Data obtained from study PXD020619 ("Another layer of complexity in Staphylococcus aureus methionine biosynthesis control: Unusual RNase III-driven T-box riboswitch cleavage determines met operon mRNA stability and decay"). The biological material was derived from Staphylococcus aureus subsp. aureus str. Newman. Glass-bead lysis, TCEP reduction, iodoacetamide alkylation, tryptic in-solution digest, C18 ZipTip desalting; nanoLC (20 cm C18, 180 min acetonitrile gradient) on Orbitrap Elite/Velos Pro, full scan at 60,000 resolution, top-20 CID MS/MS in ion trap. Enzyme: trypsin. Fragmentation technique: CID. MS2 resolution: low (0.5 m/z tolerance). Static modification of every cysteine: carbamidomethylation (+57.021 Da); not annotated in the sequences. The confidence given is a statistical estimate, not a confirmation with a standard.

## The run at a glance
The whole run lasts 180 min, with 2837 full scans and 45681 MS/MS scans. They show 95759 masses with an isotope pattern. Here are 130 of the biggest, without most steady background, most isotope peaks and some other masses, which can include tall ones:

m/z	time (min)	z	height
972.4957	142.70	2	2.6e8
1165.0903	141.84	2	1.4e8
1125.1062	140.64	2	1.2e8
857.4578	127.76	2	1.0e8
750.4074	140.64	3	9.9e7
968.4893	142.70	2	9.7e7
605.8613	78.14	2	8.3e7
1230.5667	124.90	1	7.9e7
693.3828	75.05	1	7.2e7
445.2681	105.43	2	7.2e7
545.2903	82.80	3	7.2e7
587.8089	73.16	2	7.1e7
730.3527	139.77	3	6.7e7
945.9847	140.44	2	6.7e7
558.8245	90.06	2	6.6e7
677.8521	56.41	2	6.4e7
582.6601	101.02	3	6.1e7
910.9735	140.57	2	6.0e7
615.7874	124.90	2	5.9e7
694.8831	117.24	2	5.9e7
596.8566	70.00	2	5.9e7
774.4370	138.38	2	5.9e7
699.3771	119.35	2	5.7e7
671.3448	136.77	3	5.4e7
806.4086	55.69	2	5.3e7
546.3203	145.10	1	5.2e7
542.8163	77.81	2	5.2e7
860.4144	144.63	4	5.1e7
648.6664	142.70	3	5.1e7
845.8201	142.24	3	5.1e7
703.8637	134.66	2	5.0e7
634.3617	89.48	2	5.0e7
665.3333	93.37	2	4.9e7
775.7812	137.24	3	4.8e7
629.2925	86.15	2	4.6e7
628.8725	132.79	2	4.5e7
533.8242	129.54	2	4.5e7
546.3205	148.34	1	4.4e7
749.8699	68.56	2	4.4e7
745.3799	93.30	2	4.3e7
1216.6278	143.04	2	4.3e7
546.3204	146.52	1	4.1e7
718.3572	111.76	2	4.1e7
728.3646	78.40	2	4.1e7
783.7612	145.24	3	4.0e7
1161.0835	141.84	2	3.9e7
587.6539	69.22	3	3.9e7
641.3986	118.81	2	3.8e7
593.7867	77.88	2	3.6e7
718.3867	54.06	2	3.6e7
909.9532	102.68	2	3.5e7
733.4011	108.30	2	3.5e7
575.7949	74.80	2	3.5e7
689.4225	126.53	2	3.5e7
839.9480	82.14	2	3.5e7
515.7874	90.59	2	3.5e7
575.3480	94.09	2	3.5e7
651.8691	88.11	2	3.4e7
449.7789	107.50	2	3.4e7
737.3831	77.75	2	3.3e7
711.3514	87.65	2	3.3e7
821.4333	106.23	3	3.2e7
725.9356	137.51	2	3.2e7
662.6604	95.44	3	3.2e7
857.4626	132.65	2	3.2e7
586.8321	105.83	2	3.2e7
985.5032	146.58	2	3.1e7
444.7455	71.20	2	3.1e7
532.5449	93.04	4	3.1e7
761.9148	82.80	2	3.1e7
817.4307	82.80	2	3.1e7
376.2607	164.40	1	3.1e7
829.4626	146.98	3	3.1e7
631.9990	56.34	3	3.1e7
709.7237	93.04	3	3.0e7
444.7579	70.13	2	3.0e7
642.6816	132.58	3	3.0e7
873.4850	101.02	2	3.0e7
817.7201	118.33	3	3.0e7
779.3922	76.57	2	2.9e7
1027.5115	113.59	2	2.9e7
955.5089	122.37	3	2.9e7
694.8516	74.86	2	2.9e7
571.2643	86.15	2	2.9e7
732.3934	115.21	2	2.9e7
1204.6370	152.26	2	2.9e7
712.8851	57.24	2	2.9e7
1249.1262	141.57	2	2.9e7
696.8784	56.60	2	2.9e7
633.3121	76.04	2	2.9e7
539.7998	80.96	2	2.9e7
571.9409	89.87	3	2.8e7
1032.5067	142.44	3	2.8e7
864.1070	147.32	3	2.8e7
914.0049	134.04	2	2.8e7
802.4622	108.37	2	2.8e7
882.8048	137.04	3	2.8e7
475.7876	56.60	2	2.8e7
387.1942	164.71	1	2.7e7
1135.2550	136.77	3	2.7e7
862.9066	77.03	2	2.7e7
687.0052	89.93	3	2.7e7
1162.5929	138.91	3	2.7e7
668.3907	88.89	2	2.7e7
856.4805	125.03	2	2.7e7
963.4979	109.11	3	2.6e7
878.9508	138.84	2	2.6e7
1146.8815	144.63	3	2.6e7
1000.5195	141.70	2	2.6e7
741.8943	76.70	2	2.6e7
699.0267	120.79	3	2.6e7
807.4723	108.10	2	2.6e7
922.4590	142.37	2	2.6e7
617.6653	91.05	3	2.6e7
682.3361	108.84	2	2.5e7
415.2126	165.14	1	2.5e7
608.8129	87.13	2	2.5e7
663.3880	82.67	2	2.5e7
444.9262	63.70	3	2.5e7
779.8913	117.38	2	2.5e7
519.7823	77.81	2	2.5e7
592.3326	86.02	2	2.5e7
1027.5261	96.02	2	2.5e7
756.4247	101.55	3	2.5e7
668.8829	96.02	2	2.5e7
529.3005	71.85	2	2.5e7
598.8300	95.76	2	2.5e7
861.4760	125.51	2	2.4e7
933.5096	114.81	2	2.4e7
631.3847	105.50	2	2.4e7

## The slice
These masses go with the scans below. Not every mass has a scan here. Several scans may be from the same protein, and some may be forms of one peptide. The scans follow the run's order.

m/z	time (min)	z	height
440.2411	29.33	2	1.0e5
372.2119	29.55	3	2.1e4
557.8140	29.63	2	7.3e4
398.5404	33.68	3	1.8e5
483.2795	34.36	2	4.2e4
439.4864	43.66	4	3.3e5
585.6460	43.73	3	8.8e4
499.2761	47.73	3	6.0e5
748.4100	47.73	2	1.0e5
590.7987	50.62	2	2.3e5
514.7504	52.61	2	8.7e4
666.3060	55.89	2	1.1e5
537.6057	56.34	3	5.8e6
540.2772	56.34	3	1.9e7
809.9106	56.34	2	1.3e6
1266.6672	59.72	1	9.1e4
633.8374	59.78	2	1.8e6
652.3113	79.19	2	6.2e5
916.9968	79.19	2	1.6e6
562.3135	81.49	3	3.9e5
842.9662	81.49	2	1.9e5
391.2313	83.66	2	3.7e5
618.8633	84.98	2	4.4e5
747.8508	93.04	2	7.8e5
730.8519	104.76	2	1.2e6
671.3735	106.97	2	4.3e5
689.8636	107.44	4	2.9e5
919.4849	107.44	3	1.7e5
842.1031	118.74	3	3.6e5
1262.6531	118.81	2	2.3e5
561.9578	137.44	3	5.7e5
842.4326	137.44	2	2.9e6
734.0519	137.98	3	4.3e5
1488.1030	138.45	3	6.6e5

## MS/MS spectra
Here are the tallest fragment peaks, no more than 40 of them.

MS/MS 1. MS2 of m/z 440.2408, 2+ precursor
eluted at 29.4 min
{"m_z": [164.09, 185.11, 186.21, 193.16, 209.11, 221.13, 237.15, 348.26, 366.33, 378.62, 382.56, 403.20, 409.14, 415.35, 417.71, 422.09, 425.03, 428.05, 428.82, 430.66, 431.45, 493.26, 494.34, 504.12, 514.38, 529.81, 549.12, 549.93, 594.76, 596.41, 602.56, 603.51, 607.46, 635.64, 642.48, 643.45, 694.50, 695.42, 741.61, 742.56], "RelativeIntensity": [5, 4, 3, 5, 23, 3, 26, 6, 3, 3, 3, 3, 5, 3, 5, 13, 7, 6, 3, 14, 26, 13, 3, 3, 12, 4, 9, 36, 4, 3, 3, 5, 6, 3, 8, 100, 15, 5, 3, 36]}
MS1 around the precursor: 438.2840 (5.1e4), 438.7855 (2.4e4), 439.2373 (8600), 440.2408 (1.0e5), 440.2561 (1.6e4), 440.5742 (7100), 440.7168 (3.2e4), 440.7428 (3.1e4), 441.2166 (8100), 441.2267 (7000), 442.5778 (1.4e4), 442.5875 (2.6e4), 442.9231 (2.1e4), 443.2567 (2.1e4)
Possible peptides:
  HVEVMVR(+10) - 99%
Marked peaks: y1 at 185.11 | a2 at 209.11 | b2 at 237.15 | b3-H2O at 348.26 | b3 at 366.33 | y3 at 415.35 | parent-H2O^2 at 431.45 | y4 at 514.38 | b5 at 596.41 | y5 at 643.45 | b6 at 695.42 | y6 at 742.56

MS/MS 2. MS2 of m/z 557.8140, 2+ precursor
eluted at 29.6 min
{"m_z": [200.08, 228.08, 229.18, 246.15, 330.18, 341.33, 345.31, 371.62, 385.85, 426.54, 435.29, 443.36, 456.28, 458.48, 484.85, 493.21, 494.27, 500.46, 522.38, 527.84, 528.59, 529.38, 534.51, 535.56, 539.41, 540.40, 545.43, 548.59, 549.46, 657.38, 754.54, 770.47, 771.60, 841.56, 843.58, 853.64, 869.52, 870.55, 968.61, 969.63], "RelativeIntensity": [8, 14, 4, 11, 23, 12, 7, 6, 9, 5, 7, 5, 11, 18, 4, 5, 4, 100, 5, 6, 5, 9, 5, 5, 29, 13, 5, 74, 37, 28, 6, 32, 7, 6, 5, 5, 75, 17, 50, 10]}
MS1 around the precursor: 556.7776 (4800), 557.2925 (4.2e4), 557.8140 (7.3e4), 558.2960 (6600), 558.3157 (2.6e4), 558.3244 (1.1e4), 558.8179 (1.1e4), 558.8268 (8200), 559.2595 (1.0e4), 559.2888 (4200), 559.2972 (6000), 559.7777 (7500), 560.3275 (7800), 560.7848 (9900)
Possible peptides:
  DRQQEIVVK - 99%
Marked peaks: y2 at 246.15 | y3 at 345.31 | b6^2 at 385.85 | b7^2 at 435.29 | y4 at 458.48 | b8^2 at 484.85 | y8^2 at 500.46 | parent-H2O^2 at 548.59 | b5 at 657.38 | b6 at 770.47 | b6 13C at 771.60 | a7 at 841.56 | y7 at 843.58 | b7 at 869.52 | b7 13C at 870.55 | b8 at 968.61 | b8 13C at 969.63

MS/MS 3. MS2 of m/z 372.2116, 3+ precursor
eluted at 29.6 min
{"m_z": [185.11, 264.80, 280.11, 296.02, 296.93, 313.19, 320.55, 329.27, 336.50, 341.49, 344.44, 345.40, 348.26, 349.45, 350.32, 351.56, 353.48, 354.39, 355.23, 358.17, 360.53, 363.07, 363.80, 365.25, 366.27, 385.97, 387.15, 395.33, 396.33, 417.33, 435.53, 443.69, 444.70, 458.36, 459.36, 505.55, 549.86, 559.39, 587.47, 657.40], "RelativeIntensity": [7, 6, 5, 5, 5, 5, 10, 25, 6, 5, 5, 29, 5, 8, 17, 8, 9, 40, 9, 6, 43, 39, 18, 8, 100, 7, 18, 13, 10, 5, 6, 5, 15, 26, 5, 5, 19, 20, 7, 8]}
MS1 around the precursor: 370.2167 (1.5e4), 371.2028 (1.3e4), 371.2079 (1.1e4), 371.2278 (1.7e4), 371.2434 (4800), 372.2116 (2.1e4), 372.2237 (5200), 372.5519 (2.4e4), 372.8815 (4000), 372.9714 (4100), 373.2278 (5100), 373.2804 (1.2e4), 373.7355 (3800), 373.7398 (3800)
The same neutral mass as scan 2, at another charge and at about the same time. The peaks in common include scan 2's b5, b6^2, b7^2, y3 and y4.
Possible peptides:
  DRQQEIVVK - 90%
Marked peaks: b4^2 at 264.80 | b5^2 at 329.27 | y3 at 345.40 | y6-H2O^2 at 349.45 | parent-H2O^3 at 366.27 | b6^2 at 385.97 | b7^2 at 435.53 | y4 at 458.36 | y4 13C at 459.36 | y5 at 587.47 | b5 at 657.40

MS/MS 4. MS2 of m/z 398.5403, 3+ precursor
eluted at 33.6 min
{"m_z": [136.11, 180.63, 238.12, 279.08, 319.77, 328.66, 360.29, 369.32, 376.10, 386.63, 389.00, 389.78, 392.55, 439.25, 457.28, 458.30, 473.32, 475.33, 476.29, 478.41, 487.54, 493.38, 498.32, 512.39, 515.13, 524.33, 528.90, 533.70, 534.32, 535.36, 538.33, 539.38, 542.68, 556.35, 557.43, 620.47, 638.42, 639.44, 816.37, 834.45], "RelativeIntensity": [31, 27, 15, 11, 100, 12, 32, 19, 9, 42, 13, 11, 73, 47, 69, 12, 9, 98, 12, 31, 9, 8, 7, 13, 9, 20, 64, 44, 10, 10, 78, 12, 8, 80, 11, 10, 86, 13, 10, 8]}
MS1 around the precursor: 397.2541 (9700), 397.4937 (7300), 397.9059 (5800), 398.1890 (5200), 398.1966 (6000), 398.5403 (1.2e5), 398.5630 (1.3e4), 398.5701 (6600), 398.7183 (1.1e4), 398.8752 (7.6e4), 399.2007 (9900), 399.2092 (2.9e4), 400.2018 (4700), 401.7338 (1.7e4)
Possible peptides:
  HTFAVYDGRK - 99%
Marked peaks: immonium Y at 136.11 | y3^2 at 180.63 | y4^2 at 238.12 | b5^2 at 279.08 | y5^2 at 319.77 | y3 at 360.29 | y6^2 at 369.32 | parent-H2O^3 at 392.55 | b4-H2O at 439.25 | b4 at 457.28 | y4 at 475.33 | y4 13C at 476.29 | y8^2 at 478.41 | b9^2 at 524.33 | y9^2 at 528.90 | b5-H2O at 538.33 | b5-H2O 13C at 539.38 | b5 at 556.35 | b5 13C at 557.43 | y5 at 638.42 | y5 13C at 639.44 | b7 at 834.45

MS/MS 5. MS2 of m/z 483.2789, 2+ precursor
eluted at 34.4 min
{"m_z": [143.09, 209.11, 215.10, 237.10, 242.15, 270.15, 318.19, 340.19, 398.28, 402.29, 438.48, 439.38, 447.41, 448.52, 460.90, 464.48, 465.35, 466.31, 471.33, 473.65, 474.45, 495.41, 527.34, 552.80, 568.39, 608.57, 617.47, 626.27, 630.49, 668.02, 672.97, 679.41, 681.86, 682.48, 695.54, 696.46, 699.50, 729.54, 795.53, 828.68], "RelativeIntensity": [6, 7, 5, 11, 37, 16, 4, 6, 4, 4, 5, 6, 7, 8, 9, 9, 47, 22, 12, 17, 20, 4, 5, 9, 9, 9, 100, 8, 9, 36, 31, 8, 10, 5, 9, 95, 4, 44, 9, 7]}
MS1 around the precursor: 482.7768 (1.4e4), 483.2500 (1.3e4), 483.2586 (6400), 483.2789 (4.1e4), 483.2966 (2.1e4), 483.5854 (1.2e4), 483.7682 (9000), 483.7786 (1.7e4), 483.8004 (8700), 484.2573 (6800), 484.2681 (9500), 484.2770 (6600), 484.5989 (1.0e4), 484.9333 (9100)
Possible peptides: no peptide assigned

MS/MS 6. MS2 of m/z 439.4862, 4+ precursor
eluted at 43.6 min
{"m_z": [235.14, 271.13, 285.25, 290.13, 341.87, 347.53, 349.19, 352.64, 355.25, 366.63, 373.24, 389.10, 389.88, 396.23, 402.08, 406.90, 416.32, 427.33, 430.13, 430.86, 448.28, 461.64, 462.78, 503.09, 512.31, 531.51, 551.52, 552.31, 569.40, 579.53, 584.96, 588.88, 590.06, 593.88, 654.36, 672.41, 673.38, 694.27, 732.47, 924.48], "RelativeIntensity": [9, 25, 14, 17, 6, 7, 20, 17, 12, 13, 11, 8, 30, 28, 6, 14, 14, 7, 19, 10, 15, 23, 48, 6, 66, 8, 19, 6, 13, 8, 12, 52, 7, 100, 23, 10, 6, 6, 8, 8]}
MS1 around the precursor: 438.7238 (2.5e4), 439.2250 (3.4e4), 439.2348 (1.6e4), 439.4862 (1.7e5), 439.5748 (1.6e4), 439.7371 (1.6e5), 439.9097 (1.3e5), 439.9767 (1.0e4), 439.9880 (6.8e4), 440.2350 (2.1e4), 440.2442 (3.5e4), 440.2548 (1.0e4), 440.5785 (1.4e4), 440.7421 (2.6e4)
Possible peptides:
  K(+8)HVPVYVTEDMVGHK(+8) - 99%
Marked peaks: b5^2 at 285.25 | y5^2 at 290.13 | y9^3 at 341.87 | y6^2 at 347.53 | y3 at 349.19 | b3-H2O at 355.25 | b6^2 at 366.63 | b3 at 373.24 | y10^3 at 396.23 | b7^2 at 416.32 | y4 at 448.28 | y12^3 at 461.64 | y8^2 at 462.78 | y9^2 at 512.31 | b9^2 at 531.51 | b5 at 569.40 | y10-H2O^2 at 584.96 | b10^2 at 588.88 | y10^2 at 593.88 | b11^2 at 654.36 | y6 at 694.27 | y8 at 924.48

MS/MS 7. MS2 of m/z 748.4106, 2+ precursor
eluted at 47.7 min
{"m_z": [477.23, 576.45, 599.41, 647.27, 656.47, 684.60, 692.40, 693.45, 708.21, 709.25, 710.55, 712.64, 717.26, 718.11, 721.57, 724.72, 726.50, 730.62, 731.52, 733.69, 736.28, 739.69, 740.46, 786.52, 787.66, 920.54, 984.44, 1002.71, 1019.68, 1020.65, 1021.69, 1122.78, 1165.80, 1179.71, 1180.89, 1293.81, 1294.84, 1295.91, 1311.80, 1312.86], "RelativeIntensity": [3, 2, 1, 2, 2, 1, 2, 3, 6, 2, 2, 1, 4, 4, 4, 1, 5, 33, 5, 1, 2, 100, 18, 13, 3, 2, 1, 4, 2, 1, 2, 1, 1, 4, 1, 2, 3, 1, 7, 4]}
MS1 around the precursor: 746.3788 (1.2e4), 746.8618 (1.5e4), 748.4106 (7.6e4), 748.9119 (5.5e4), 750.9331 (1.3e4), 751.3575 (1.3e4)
Possible peptides:
  QGIGTSR(+10)PIVYER(+10) - 99%
Marked peaks: y3 at 477.23 | b7-NH3 at 693.45 | b7 at 710.55 | parent-H2O^2 at 739.69 | y6 at 786.52 | y6 13C at 787.66 | b9 at 920.54 | b10-NH3 at 1002.71 | b10 at 1019.68 | b10 13C at 1020.65 | y8-H2O at 1021.69 | y10-H2O at 1179.71 | y10-H2O 13C at 1180.89 | b12-NH3 at 1294.84 | b12-NH3 13C at 1295.91 | b12 at 1311.80 | b12 13C at 1312.86

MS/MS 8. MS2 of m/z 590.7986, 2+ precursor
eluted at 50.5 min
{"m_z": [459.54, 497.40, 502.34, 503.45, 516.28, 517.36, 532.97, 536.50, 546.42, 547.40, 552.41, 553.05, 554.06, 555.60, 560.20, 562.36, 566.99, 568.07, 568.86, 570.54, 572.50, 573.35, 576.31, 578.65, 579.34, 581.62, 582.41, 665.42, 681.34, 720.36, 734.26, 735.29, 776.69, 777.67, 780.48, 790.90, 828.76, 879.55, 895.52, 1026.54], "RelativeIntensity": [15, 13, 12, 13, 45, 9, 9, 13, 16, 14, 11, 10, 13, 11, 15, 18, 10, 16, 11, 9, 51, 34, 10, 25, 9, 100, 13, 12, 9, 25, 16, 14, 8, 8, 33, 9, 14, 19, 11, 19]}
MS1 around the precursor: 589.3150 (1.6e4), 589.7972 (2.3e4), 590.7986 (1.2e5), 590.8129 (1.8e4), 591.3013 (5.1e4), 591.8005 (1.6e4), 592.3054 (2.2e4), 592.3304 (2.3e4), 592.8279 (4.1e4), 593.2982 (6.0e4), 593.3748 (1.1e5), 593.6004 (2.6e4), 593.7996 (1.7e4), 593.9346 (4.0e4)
Possible peptides:
  GPFVDEHLMK(+8) - 99%
Marked peaks: b5 at 516.28 | b5 13C at 517.36 | y4 at 536.50 | y9^2 at 562.36 | parent-H2O^2 at 581.62 | y5 at 665.42 | y6 at 780.48 | y7 at 879.55 | b8 at 895.52 | y8 or b9 at 1026.54

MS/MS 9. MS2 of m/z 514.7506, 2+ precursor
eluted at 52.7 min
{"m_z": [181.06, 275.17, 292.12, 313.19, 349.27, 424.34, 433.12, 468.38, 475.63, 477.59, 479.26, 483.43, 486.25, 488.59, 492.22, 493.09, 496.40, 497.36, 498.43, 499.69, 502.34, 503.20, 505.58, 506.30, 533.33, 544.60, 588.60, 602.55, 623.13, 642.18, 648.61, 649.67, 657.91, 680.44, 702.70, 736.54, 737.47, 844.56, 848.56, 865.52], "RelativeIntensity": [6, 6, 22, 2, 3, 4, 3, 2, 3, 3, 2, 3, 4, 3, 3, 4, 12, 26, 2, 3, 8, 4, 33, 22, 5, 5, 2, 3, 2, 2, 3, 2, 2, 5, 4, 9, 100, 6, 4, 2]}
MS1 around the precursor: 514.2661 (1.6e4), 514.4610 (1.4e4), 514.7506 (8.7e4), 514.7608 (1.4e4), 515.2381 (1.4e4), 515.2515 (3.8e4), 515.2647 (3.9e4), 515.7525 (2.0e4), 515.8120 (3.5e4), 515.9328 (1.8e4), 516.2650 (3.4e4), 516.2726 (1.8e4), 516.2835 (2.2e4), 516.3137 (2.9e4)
Possible peptides:
  YQGFGYGTK(+8) - 99%
Marked peaks: b2-NH3 at 275.17 | b2 at 292.12 | y3 at 313.19 | b3 at 349.27 | b4-NH3 at 479.26 | b4 at 496.40 | parent-H2O^2 at 505.58 | y5 at 533.33 | y6 at 680.44 | y7 at 737.47 | y8-NH3 at 848.56 | y8 at 865.52

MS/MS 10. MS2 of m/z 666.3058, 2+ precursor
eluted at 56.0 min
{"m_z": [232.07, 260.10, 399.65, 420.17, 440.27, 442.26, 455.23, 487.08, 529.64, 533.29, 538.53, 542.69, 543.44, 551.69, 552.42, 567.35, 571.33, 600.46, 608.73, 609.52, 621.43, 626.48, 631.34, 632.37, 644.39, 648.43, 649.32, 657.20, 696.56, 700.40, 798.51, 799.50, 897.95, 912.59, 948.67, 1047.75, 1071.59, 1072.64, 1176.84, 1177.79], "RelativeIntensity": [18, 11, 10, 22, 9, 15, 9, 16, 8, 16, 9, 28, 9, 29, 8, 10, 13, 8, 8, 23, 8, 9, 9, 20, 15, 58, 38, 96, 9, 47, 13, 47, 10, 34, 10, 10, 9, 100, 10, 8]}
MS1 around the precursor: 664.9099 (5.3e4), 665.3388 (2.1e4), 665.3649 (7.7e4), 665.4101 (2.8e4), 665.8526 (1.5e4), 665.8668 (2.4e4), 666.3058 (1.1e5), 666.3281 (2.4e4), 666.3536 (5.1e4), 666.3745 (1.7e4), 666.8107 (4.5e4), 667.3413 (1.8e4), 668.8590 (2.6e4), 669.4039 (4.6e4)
Possible peptides:
  CVCLVEETADK(+8) - 99%
Marked peaks: a2 at 232.07 | b2 at 260.10 | b3 at 420.17 | y4 at 442.26 | b4 at 533.29 | y5 at 571.33 | b5 at 632.37 | parent-H2O^2 at 657.20 | y6 at 700.40 | y7 at 799.50 | y8 at 912.59 | y9 at 1072.64

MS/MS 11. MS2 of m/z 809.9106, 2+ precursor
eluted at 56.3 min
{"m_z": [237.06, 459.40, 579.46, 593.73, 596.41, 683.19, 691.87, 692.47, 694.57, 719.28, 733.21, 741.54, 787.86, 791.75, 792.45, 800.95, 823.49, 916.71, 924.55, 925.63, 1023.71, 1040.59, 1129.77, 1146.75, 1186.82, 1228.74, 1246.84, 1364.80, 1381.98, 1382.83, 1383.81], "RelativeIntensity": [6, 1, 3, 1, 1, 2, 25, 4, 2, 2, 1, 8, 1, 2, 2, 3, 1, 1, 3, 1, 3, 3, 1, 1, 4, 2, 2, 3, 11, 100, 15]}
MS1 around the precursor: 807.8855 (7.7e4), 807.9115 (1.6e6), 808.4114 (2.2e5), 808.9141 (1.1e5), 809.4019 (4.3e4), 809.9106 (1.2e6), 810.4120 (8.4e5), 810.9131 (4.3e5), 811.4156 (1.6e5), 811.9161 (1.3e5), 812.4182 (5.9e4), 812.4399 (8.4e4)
Possible peptides:
  HVPVYVTEDMVGHK(+8) - 99%
Marked peaks: b2 at 237.06 | y5 at 579.46 | b5 at 596.41 | y12^2 at 691.87 | y13^2 at 741.54 | parent-H2O^2 at 800.95 | y8 at 924.55 | b8 at 925.63 | y9 at 1023.71 | b9 at 1040.59 | y10 at 1186.82 | y12-H2O at 1364.80 | y12 at 1382.83 | y12 13C at 1383.81

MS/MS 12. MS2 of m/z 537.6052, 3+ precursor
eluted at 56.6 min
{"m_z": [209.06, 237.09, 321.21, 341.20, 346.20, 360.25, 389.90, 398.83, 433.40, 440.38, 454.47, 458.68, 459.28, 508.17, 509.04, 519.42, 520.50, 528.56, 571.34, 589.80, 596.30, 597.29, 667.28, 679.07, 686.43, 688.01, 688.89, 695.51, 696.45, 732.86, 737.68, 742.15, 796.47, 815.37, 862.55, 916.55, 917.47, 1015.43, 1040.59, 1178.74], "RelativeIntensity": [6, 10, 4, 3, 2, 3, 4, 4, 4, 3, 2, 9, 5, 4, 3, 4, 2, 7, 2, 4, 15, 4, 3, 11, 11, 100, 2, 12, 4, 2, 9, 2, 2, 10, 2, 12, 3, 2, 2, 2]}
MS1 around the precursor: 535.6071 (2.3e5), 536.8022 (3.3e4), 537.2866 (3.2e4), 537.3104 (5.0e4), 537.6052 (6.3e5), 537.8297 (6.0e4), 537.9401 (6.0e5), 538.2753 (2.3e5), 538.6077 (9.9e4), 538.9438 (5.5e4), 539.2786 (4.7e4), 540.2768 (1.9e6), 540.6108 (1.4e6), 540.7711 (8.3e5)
Against scan 11, this peptide measures about 8.01 Da lighter. The peaks in common include scan 11's b2, b5 and b9. Shifted by that mass, divided by the ion's charge: scan 11's y5 to 571.34, y8 to 916.55, y9 to 1015.43, y10 to 1178.74, y12^2 to 688.01.
Possible peptides:
  HVPVYVTEDMVGHK - 99%
Marked peaks: b2 at 237.09 | y3 at 341.20 | b7-H2O^2 at 389.90 | b7^2 at 398.83 | b4 at 433.40 | y4 at 440.38 | y8^2 at 458.68 | y5 at 571.34 | y10^2 at 589.80 | b5 at 596.30 | b5 13C at 597.29 | y12-H2O^2 at 679.07 | y6 at 686.43 | y12^2 at 688.01 | b6 at 695.51 | b6 13C at 696.45 | b13^2 at 732.86 | y13^2 at 737.68 | b7 at 796.47 | y7 at 815.37 | y8 at 916.55 | y8 13C at 917.47 | y9 at 1015.43 | b9 at 1040.59 | y10 at 1178.74

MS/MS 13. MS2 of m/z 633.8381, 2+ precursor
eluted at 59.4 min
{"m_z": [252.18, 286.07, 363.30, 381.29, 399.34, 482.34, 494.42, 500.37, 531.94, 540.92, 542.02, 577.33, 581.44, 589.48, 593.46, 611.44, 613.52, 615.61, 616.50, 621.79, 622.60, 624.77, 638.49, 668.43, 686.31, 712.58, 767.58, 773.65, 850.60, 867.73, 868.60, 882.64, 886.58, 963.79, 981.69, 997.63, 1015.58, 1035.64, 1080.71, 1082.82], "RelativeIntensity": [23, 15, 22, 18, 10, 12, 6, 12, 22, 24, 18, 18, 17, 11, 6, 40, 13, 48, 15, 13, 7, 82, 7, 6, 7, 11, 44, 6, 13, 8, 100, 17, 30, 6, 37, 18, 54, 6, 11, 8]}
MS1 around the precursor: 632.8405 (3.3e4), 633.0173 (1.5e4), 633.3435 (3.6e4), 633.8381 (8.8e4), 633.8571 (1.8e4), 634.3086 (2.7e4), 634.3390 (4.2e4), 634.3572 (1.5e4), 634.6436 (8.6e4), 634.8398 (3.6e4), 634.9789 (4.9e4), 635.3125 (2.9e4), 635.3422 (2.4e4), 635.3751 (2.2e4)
Possible peptides:
  GEVLTEGSIEPK(+8) - 99%
Marked peaks: y2 at 252.18 | y3-H2O at 363.30 | y3 or b4-H2O at 381.29 | b4 at 399.34 | b5-H2O at 482.34 | y4 at 494.42 | b5 at 500.37 | y10-H2O^2 at 531.94 | y10^2 at 540.92 | y5 at 581.44 | b6-H2O at 611.44 | parent-H2O^2 at 624.77 | y6 at 638.49 | b7-H2O at 668.43 | b7 at 686.31 | y7 at 767.58 | b8 at 773.65 | y8-H2O at 850.60 | y8 at 868.60 | b9 at 886.58 | y9-H2O at 963.79 | y9 at 981.69 | b10-H2O at 997.63 | b10 at 1015.58 | y10 at 1080.71

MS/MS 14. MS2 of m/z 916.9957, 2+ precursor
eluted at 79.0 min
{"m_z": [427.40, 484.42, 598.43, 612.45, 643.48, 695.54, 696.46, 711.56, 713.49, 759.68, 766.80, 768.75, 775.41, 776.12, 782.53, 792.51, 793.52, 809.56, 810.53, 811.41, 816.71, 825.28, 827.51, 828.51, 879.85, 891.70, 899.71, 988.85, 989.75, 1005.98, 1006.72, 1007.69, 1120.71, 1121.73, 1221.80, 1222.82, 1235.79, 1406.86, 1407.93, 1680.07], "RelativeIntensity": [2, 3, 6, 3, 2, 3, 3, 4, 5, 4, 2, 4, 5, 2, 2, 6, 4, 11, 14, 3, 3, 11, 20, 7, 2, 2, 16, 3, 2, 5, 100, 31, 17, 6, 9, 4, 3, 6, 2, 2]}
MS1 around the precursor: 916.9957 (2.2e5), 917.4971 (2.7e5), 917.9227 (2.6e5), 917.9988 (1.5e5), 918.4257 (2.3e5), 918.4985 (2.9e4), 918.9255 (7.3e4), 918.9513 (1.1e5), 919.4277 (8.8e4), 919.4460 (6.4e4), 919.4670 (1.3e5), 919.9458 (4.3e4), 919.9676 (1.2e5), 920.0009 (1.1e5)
Possible peptides:
  AILEGQTNPPTLNSEIK(+8) - 99%
Marked peaks: b4 at 427.40 | y5 at 598.43 | b6 at 612.45 | b7-H2O at 695.54 | y6 at 711.56 | b7 at 713.49 | y14-H2O^2 at 759.68 | y14^2 at 768.75 | b8-H2O at 809.56 | b8-NH3 at 810.53 | b8-NH3 13C at 811.41 | y15^2 at 825.28 | b8 at 827.51 | b8 13C at 828.51 | y8-H2O at 891.70 | y9 at 1006.72 | y9 13C at 1007.69 | y10 at 1120.71 | y10 13C at 1121.73 | y11 at 1221.80 | y11 13C at 1222.82 | b12 at 1235.79 | y13 at 1406.86 | y13 13C at 1407.93

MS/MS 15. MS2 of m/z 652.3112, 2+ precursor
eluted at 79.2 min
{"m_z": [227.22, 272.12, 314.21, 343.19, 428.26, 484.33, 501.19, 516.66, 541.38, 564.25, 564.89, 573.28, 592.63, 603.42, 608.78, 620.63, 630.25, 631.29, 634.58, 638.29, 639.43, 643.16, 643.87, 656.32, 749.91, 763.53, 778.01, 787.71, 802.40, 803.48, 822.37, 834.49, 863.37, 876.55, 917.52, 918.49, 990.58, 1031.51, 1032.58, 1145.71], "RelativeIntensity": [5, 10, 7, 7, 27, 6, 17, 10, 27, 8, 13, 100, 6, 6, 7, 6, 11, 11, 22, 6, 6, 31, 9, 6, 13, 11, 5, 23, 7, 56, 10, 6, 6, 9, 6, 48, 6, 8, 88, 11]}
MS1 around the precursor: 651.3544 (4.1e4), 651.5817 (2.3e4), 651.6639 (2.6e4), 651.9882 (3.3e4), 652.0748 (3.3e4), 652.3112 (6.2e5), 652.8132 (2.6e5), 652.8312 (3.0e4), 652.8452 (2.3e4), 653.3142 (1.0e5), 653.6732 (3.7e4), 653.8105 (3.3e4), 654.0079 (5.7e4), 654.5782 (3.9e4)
Possible peptides:
  SAINDFDLNER(+10) - 99%
Marked peaks: b3 at 272.12 | y2 at 314.21 | y3 at 428.26 | b5-NH3 at 484.33 | b5 at 501.19 | y4 at 541.38 | y9^2 at 573.28 | y10^2 at 608.78 | y5-H2O at 638.29 | parent-H2O^2 at 643.16 | y5 at 656.32 | b7 at 763.53 | y6 at 803.48 | b8 at 876.55 | y7 at 918.49 | b9 at 990.58 | y8 at 1032.58 | y9 at 1145.71

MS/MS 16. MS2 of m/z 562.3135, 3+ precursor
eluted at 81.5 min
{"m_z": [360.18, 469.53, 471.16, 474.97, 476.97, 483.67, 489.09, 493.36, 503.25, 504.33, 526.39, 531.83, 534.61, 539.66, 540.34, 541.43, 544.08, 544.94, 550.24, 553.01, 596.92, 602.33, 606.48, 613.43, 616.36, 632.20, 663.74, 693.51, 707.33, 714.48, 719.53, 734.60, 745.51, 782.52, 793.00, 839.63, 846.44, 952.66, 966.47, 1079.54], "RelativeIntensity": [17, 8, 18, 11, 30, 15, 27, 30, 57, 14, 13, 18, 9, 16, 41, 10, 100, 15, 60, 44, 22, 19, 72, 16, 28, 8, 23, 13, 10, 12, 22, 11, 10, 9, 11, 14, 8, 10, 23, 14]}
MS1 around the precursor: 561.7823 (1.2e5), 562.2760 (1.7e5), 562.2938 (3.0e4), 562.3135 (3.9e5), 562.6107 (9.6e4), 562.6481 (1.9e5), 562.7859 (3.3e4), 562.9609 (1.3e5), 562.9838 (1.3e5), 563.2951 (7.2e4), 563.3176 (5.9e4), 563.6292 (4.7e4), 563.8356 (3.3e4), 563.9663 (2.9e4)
Possible peptides:
  WIDK(+8)DNDALIAPAVK(+8) - 80%
Marked peaks: y7^2 at 360.18 | b8-H2O^2 at 474.97 | b8^2 at 483.67 | y5 at 493.36 | b9^2 at 540.34 | b10^2 at 596.92 | y6 at 606.48 | y13^2 at 693.51 | y7 at 719.53 | b8 at 966.47 | b9 at 1079.54

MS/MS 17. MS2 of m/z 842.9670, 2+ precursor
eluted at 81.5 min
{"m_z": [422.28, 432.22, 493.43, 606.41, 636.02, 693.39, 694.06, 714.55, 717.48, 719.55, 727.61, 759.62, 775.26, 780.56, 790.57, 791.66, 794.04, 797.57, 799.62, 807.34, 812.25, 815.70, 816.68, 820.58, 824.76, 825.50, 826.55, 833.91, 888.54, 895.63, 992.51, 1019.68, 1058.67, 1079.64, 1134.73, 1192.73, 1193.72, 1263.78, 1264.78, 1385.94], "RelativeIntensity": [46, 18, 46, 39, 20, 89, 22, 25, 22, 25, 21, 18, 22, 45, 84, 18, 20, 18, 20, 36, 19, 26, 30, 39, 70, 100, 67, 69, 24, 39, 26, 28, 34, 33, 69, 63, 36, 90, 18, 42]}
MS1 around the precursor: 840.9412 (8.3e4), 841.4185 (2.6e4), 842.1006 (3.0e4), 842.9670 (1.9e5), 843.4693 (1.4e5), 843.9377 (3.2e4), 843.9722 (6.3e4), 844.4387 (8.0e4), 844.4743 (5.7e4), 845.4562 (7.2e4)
Possible peptides:
  WIDK(+8)DNDALIAPAVK(+8) - 99%
Marked peaks: y4 at 422.28 | y5 at 493.43 | y6 at 606.41 | y12^2 at 636.02 | y13^2 at 693.39 | y7 at 719.55 | b6 at 780.56 | y8 at 790.57 | y8 13C at 791.66 | parent-H2O^2 at 833.91 | y9-NH3 at 888.54 | b7 at 895.63 | y10 at 1019.68 | b9 at 1079.64 | y11 at 1134.73 | b10 at 1192.73 | b10 13C at 1193.72 | b11 at 1263.78 | b11 13C at 1264.78 | y13 at 1385.94

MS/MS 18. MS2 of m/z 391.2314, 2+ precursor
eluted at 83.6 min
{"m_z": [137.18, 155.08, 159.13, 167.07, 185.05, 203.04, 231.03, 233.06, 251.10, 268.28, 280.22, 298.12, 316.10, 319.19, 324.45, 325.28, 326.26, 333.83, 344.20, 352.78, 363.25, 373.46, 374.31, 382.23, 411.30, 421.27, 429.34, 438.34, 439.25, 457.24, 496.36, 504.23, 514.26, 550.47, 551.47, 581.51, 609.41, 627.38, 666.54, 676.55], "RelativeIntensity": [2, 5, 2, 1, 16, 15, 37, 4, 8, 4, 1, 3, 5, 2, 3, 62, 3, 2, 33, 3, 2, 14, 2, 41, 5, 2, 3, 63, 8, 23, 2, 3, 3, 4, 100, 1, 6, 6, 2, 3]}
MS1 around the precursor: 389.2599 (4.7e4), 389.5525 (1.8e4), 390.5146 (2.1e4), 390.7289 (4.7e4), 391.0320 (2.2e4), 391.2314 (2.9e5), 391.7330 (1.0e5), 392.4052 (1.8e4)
Possible peptides:
  DDLLGLK(+8) - 99%
Marked peaks: y1-H2O at 137.18 | y1 at 155.08 | a2 at 203.04 | b2 at 231.03 | y2-NH3 at 251.10 | y2 at 268.28 | a3 at 316.10 | y3 at 325.28 | y6^2 at 333.83 | b3 at 344.20 | parent-H2O^2 at 382.23 | y4-NH3 at 421.27 | y4 at 438.34 | b4 at 457.24 | b5-H2O at 496.36 | b5 at 514.26 | y5 at 551.47 | b6-H2O at 609.41 | b6 at 627.38 | y6 at 666.54

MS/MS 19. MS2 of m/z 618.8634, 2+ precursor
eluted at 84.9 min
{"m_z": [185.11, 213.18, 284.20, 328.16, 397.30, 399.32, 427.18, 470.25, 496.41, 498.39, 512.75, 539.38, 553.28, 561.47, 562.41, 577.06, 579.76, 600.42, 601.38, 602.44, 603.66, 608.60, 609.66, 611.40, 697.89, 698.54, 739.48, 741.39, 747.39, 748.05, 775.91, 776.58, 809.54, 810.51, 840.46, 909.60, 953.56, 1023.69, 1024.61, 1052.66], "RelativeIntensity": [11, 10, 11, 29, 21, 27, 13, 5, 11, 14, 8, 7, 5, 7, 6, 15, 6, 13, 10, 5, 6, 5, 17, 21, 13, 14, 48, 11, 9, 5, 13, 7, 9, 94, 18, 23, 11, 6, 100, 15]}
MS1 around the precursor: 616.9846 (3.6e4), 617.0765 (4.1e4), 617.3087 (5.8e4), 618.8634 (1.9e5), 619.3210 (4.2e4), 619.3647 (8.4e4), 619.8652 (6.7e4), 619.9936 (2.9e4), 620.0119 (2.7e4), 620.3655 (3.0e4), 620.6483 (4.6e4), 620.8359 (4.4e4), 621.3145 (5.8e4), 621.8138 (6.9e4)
Possible peptides:
  LVDVAQDVIVR(+10) - 99%
Marked peaks: y1 at 185.11 | b2 at 213.18 | y2 at 284.20 | b3 at 328.16 | y3 at 397.30 | a4 at 399.32 | b4 at 427.18 | a5 at 470.25 | y4 at 496.41 | b5 at 498.39 | y9^2 at 512.75 | y10-H2O^2 at 553.28 | y5 at 611.40 | y6 at 739.48 | b7 at 741.39 | y7 at 810.51 | b8 at 840.46 | y8 at 909.60 | b9 at 953.56 | y9 at 1024.61 | b10 at 1052.66

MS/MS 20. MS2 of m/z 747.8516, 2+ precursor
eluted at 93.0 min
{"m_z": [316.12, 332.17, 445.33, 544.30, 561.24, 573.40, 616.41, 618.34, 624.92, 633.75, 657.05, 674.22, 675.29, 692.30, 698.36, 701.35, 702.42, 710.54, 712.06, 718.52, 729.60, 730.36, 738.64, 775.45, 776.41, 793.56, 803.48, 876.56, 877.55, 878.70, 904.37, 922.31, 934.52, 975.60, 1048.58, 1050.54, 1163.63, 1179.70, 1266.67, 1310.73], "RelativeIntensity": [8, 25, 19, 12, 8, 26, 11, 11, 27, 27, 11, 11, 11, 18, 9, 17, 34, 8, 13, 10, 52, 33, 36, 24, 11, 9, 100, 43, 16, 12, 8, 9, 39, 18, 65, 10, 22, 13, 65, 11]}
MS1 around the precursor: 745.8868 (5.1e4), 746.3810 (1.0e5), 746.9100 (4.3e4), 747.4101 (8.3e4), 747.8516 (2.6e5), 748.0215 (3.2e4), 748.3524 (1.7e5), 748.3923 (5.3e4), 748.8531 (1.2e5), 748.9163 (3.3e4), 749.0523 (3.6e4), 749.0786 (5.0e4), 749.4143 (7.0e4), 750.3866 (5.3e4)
Possible peptides:
  VESMNMTEQIFR(+10) - 99%
Marked peaks: b3 at 316.12 | y2 at 332.17 | y3 at 445.33 | b5-NH3 at 544.30 | b5 at 561.24 | y4 at 573.40 | y10-H2O^2 at 624.92 | y10^2 at 633.75 | b6-H2O at 674.22 | b6-NH3 at 675.29 | b6 at 692.30 | y11^2 at 698.36 | y5 at 702.42 | parent-H2O^2 at 738.64 | b7-H2O at 775.45 | b7-H2O 13C at 776.41 | y6 at 803.48 | b8-H2O at 904.37 | b8 at 922.31 | y7 at 934.52 | y8 at 1048.58 | b9 at 1050.54 | b10 at 1163.63 | y9 at 1179.70 | y10 at 1266.67 | b11 at 1310.73

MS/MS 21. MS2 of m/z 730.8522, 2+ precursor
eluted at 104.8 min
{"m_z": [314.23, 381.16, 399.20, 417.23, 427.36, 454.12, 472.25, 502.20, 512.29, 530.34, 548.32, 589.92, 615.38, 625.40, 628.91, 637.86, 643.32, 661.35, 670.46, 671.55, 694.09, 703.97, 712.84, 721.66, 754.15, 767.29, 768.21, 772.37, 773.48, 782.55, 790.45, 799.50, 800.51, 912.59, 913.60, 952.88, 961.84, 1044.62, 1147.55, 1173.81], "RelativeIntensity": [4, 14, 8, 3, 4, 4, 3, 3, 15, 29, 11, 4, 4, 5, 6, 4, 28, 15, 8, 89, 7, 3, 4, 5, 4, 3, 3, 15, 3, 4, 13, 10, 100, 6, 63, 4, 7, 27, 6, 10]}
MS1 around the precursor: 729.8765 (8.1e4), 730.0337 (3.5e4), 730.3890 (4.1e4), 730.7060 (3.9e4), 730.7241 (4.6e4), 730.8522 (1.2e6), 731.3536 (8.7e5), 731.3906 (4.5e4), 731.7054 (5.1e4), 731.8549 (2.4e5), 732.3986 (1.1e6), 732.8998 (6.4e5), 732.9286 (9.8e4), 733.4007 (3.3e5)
Possible peptides:
  EGTEMIEPFIER(+10) - 99%
Marked peaks: y2 at 314.23 | b4-H2O at 399.20 | b4 at 417.23 | y3 at 427.36 | b5-H2O at 530.34 | b5 at 548.32 | y10-H2O^2 at 628.91 | y10^2 at 637.86 | b6-H2O at 643.32 | b6 at 661.35 | y5 at 671.55 | b7-H2O at 772.37 | b7-H2O 13C at 773.48 | y6-H2O at 782.55 | b7 at 790.45 | y6 at 800.51 | y7 at 913.60 | y8 at 1044.62 | b10 at 1147.55 | y9 at 1173.81

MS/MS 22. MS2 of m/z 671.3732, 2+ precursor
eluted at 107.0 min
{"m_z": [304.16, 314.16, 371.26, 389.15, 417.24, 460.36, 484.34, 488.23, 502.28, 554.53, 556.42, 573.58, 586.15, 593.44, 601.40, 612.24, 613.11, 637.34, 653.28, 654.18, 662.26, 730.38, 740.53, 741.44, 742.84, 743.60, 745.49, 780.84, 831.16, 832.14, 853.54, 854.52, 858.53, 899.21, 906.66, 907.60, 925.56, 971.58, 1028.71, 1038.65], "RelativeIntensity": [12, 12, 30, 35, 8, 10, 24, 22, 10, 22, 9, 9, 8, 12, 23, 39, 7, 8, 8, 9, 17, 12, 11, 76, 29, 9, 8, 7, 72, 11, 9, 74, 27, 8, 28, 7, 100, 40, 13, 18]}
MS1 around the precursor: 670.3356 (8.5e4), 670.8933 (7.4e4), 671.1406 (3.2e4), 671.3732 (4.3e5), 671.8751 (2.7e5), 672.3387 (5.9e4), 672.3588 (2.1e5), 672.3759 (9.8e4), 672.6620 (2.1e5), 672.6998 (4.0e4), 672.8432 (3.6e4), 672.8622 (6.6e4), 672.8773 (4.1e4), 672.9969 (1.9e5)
Possible peptides:
  VGFIALEQIGER(+10) - 99%
Marked peaks: b3 at 304.16 | y2 at 314.16 | y3 at 371.26 | b4 at 417.24 | a5 at 460.36 | y4 at 484.34 | b5 at 488.23 | y10^2 at 593.44 | b6 at 601.40 | y5 at 612.24 | y5 13C at 613.11 | parent-H2O^2 at 662.26 | b7 at 730.38 | y6 at 741.44 | y7 at 854.52 | b8 at 858.53 | y8 at 925.56 | b9 at 971.58 | b10 at 1028.71 | y9 at 1038.65

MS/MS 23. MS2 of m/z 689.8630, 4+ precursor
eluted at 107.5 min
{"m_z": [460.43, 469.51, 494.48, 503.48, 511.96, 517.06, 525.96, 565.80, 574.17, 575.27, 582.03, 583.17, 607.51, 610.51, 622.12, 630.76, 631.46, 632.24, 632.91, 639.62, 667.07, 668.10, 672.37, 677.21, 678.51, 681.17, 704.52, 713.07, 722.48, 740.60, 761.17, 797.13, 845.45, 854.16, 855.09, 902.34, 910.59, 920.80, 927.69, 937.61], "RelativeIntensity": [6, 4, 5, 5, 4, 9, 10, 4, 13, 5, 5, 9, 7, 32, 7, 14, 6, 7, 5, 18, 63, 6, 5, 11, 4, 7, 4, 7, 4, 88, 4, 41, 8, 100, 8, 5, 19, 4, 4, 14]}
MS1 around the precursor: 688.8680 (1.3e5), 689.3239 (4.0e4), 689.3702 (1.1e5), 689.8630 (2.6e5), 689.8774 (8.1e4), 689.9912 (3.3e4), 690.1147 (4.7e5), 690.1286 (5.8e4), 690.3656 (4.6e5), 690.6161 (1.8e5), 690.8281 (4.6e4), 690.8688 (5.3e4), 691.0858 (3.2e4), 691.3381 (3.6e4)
Possible peptides:
  LTHLEQTNINLFIGNWSNHQLQK(+8) - 90%
Marked peaks: b9^2 or y13-H2O^3 at 525.96 | b10^2 at 583.17 | y10^2 at 610.51 | b11-H2O^2 or b11-NH3^2 at 630.76 | b11^2 at 639.62 | y11^2 at 667.07 | b12^2 at 713.07 | b6 at 722.48 | y12^2 at 740.60 | y13^2 at 797.13 | y14^2 at 854.16 | y15^2 at 910.59 | b8 at 937.61

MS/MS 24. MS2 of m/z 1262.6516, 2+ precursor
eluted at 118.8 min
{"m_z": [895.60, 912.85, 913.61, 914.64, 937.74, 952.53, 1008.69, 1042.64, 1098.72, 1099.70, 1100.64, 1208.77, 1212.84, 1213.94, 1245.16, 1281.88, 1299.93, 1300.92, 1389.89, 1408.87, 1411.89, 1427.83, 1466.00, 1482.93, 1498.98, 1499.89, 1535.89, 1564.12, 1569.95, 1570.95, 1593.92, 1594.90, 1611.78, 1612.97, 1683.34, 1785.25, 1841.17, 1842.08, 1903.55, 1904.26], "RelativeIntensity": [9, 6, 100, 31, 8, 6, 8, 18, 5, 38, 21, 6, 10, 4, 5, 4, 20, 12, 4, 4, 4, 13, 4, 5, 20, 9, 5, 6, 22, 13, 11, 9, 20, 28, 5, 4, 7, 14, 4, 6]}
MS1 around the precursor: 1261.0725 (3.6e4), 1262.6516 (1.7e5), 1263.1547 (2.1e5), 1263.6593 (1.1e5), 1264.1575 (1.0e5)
Possible peptides:
  VEVGEAVGTIAAQSIGEPGTQLTMR(+10) - 90%
Marked peaks: y8-H2O at 895.60 | y8 at 913.61 | y8 13C at 914.64 | b10-H2O at 937.74 | b11-H2O at 1008.69 | y9 at 1042.64 | y10 at 1099.70 | y10 13C at 1100.64 | b13-NH3 at 1208.77 | y11 at 1212.84 | y11 13C at 1213.94 | y12-H2O at 1281.88 | y12 at 1299.93 | y12 13C at 1300.92 | b15-NH3 at 1408.87 | y13 at 1427.83 | b16-NH3 at 1466.00 | b16 at 1482.93 | y14 at 1498.98 | y14 13C at 1499.89 | y15 at 1569.95 | y15 13C at 1570.95 | b17-H2O at 1593.92 | y18 at 1841.17

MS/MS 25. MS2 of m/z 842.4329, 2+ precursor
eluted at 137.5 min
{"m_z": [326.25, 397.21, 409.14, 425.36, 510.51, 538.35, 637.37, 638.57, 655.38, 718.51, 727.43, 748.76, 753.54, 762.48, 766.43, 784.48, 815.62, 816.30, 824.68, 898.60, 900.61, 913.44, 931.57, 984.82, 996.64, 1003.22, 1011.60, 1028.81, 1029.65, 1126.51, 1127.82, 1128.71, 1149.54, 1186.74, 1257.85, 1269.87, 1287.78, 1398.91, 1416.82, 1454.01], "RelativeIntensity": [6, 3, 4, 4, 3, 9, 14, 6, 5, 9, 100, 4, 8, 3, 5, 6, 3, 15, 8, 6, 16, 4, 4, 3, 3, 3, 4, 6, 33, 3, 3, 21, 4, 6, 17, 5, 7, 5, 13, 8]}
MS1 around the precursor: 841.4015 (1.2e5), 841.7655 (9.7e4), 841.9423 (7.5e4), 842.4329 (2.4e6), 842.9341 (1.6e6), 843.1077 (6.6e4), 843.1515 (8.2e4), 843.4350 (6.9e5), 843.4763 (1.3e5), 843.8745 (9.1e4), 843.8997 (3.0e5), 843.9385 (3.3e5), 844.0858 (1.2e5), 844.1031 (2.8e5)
Possible peptides:
  ETPVEVEFDQIEK(+8)L - 99%
Marked peaks: y3 at 397.21 | b4-H2O at 409.14 | y4 at 510.51 | b5-H2O at 538.35 | b6-H2O at 637.37 | b6 at 655.38 | y12-H2O^2 at 718.51 | y12^2 at 727.43 | y6 at 753.54 | b7-H2O at 766.43 | b7 at 784.48 | y7 at 900.61 | b8-H2O at 913.44 | b8 at 931.57 | y8-H2O at 1011.60 | y8 at 1029.65 | y9 at 1128.71 | y10 at 1257.85 | b11-H2O at 1269.87 | b11 at 1287.78 | b12-H2O at 1398.91 | b12 at 1416.82 | y12 at 1454.01

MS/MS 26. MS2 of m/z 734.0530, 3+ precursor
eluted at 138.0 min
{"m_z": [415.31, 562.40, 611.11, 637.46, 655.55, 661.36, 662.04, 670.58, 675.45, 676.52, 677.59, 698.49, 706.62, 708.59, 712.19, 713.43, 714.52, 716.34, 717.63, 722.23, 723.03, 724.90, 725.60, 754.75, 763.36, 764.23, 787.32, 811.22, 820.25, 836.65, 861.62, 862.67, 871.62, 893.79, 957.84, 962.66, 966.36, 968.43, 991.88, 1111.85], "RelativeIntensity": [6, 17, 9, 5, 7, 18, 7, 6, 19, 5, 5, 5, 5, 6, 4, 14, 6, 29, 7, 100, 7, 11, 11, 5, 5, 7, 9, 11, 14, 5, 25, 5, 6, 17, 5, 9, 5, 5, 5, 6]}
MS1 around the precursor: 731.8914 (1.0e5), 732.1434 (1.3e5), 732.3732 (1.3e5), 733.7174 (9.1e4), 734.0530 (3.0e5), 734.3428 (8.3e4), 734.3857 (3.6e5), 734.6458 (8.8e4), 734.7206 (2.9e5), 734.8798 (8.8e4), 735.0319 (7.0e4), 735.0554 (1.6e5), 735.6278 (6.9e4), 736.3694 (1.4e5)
Possible peptides:
  GAVK(+8)FPITLDSTTWIFDDR(+10) - 70%
Marked peaks: y3 at 415.31 | y4 at 562.40 | b12-H2O^2 at 611.11 | b13^2 at 670.58 | y5 at 675.45 | y5 13C at 676.52 | b15-H2O^2 at 811.22 | b15^2 at 820.25 | y6 at 861.62 | y6 13C at 862.67 | b16^2 at 893.79 | y7 at 962.66

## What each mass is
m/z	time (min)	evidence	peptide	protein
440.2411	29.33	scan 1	HVEVMVR(+10)	rpoC
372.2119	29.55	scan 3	DRQQEIVVK	rpoC
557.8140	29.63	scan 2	DRQQEIVVK	rpoC
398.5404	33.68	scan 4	HTFAVYDGRK	rpsS
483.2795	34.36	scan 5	unlabelled	-
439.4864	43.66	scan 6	K(+8)HVPVYVTEDMVGHK(+8)	rpsS
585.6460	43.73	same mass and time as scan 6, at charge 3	K(+8)HVPVYVTEDMVGHK(+8)	rpsS
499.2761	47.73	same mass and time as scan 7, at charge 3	QGIGTSR(+10)PIVYER(+10)	sspC
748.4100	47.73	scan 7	QGIGTSR(+10)PIVYER(+10)	sspC
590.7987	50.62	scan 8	GPFVDEHLMK(+8)	rpsS
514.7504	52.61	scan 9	YQGFGYGTK(+8)	Acetyltransferase, GNAT family protein (A0A0H3K9N4)
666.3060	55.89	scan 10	CVCLVEETADK(+8)	MutT domain containing protein (A0A0H3KEH0)
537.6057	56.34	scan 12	HVPVYVTEDMVGHK	rpsS
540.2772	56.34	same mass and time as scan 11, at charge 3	HVPVYVTEDMVGHK(+8)	rpsS
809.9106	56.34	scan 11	HVPVYVTEDMVGHK(+8)	rpsS
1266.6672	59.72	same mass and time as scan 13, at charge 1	GEVLTEGSIEPK(+8)	rpoC
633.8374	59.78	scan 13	GEVLTEGSIEPK(+8)	rpoC
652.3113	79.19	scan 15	SAINDFDLNER(+10)	Acetyltransferase, GNAT family protein (A0A0H3K9N4)
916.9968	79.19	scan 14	AILEGQTNPPTLNSEIK(+8)	Uncharacterized protein (A0A0H3KFQ9)
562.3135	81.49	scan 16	WIDK(+8)DNDALIAPAVK(+8) (uncertain)	MutT domain containing protein (A0A0H3KEH0), if the peptide is right
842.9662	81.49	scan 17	WIDK(+8)DNDALIAPAVK(+8)	MutT domain containing protein (A0A0H3KEH0)
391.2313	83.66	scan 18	DDLLGLK(+8)	rpoC
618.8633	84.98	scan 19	LVDVAQDVIVR(+10)	rpoC
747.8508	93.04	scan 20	VESMNMTEQIFR(+10)	nusG
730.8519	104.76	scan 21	EGTEMIEPFIER(+10)	rpoC
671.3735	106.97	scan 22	VGFIALEQIGER(+10)	Acetyltransferase, GNAT family protein (A0A0H3K9N4)
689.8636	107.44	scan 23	LTHLEQTNINLFIGNWSNHQLQK(+8)	sspC
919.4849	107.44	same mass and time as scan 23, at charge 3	LTHLEQTNINLFIGNWSNHQLQK(+8)	sspC
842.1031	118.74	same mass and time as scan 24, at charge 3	VEVGEAVGTIAAQSIGEPGTQLTMR(+10)	rpoC
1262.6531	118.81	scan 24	VEVGEAVGTIAAQSIGEPGTQLTMR(+10)	rpoC
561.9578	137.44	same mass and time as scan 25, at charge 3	ETPVEVEFDQIEK(+8)L	nusG
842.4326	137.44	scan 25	ETPVEVEFDQIEK(+8)L	nusG
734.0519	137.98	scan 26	GAVK(+8)FPITLDSTTWIFDDR(+10) (uncertain)	Uncharacterized protein (A0A0H3KFQ9), if the peptide is right
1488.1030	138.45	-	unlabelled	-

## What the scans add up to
- Scans 1, 2, 3, 13, 18, 19, 21 and 24: 7 peptides of DNA-directed RNA polymerase subunit beta' (rpoC, P60284). These scans cover residues 808-818, 835-846, 917-941, 990-998, 1025-1036, 1070-1076 and 1160-1166 of its 1207 residues.
- Scans 4, 6, 8, 11 and 12: 4 peptides of Small ribosomal subunit protein uS19 (rpsS, A6QJ88). These scans cover residues 8-17 and 47-70 of its 92 residues.
- Scans 7 and 23: 2 peptides of Staphostatin B (sspC, Q99V47). These scans cover residues 16-38 and 95-107 of its 109 residues.
- Scans 9, 15 and 22: 3 peptides of Acetyltransferase, GNAT family protein (NWMN_2033, A0A0H3K9N4). These scans cover residues 21-31, 97-105 and 198-209 of its 286 residues.
- Scans 10 and 17: 2 peptides of MutT domain containing protein (NWMN_0431, A0A0H3KEH0). These scans cover residues 7-17 and 108-122 of its 134 residues. Scan 16 may belong here too.
- Scans 20 and 25: 2 peptides of Transcription termination/antitermination protein NusG (nusG, P0C1S3). These scans cover residues 31-42 and 169-182 of its 182 residues.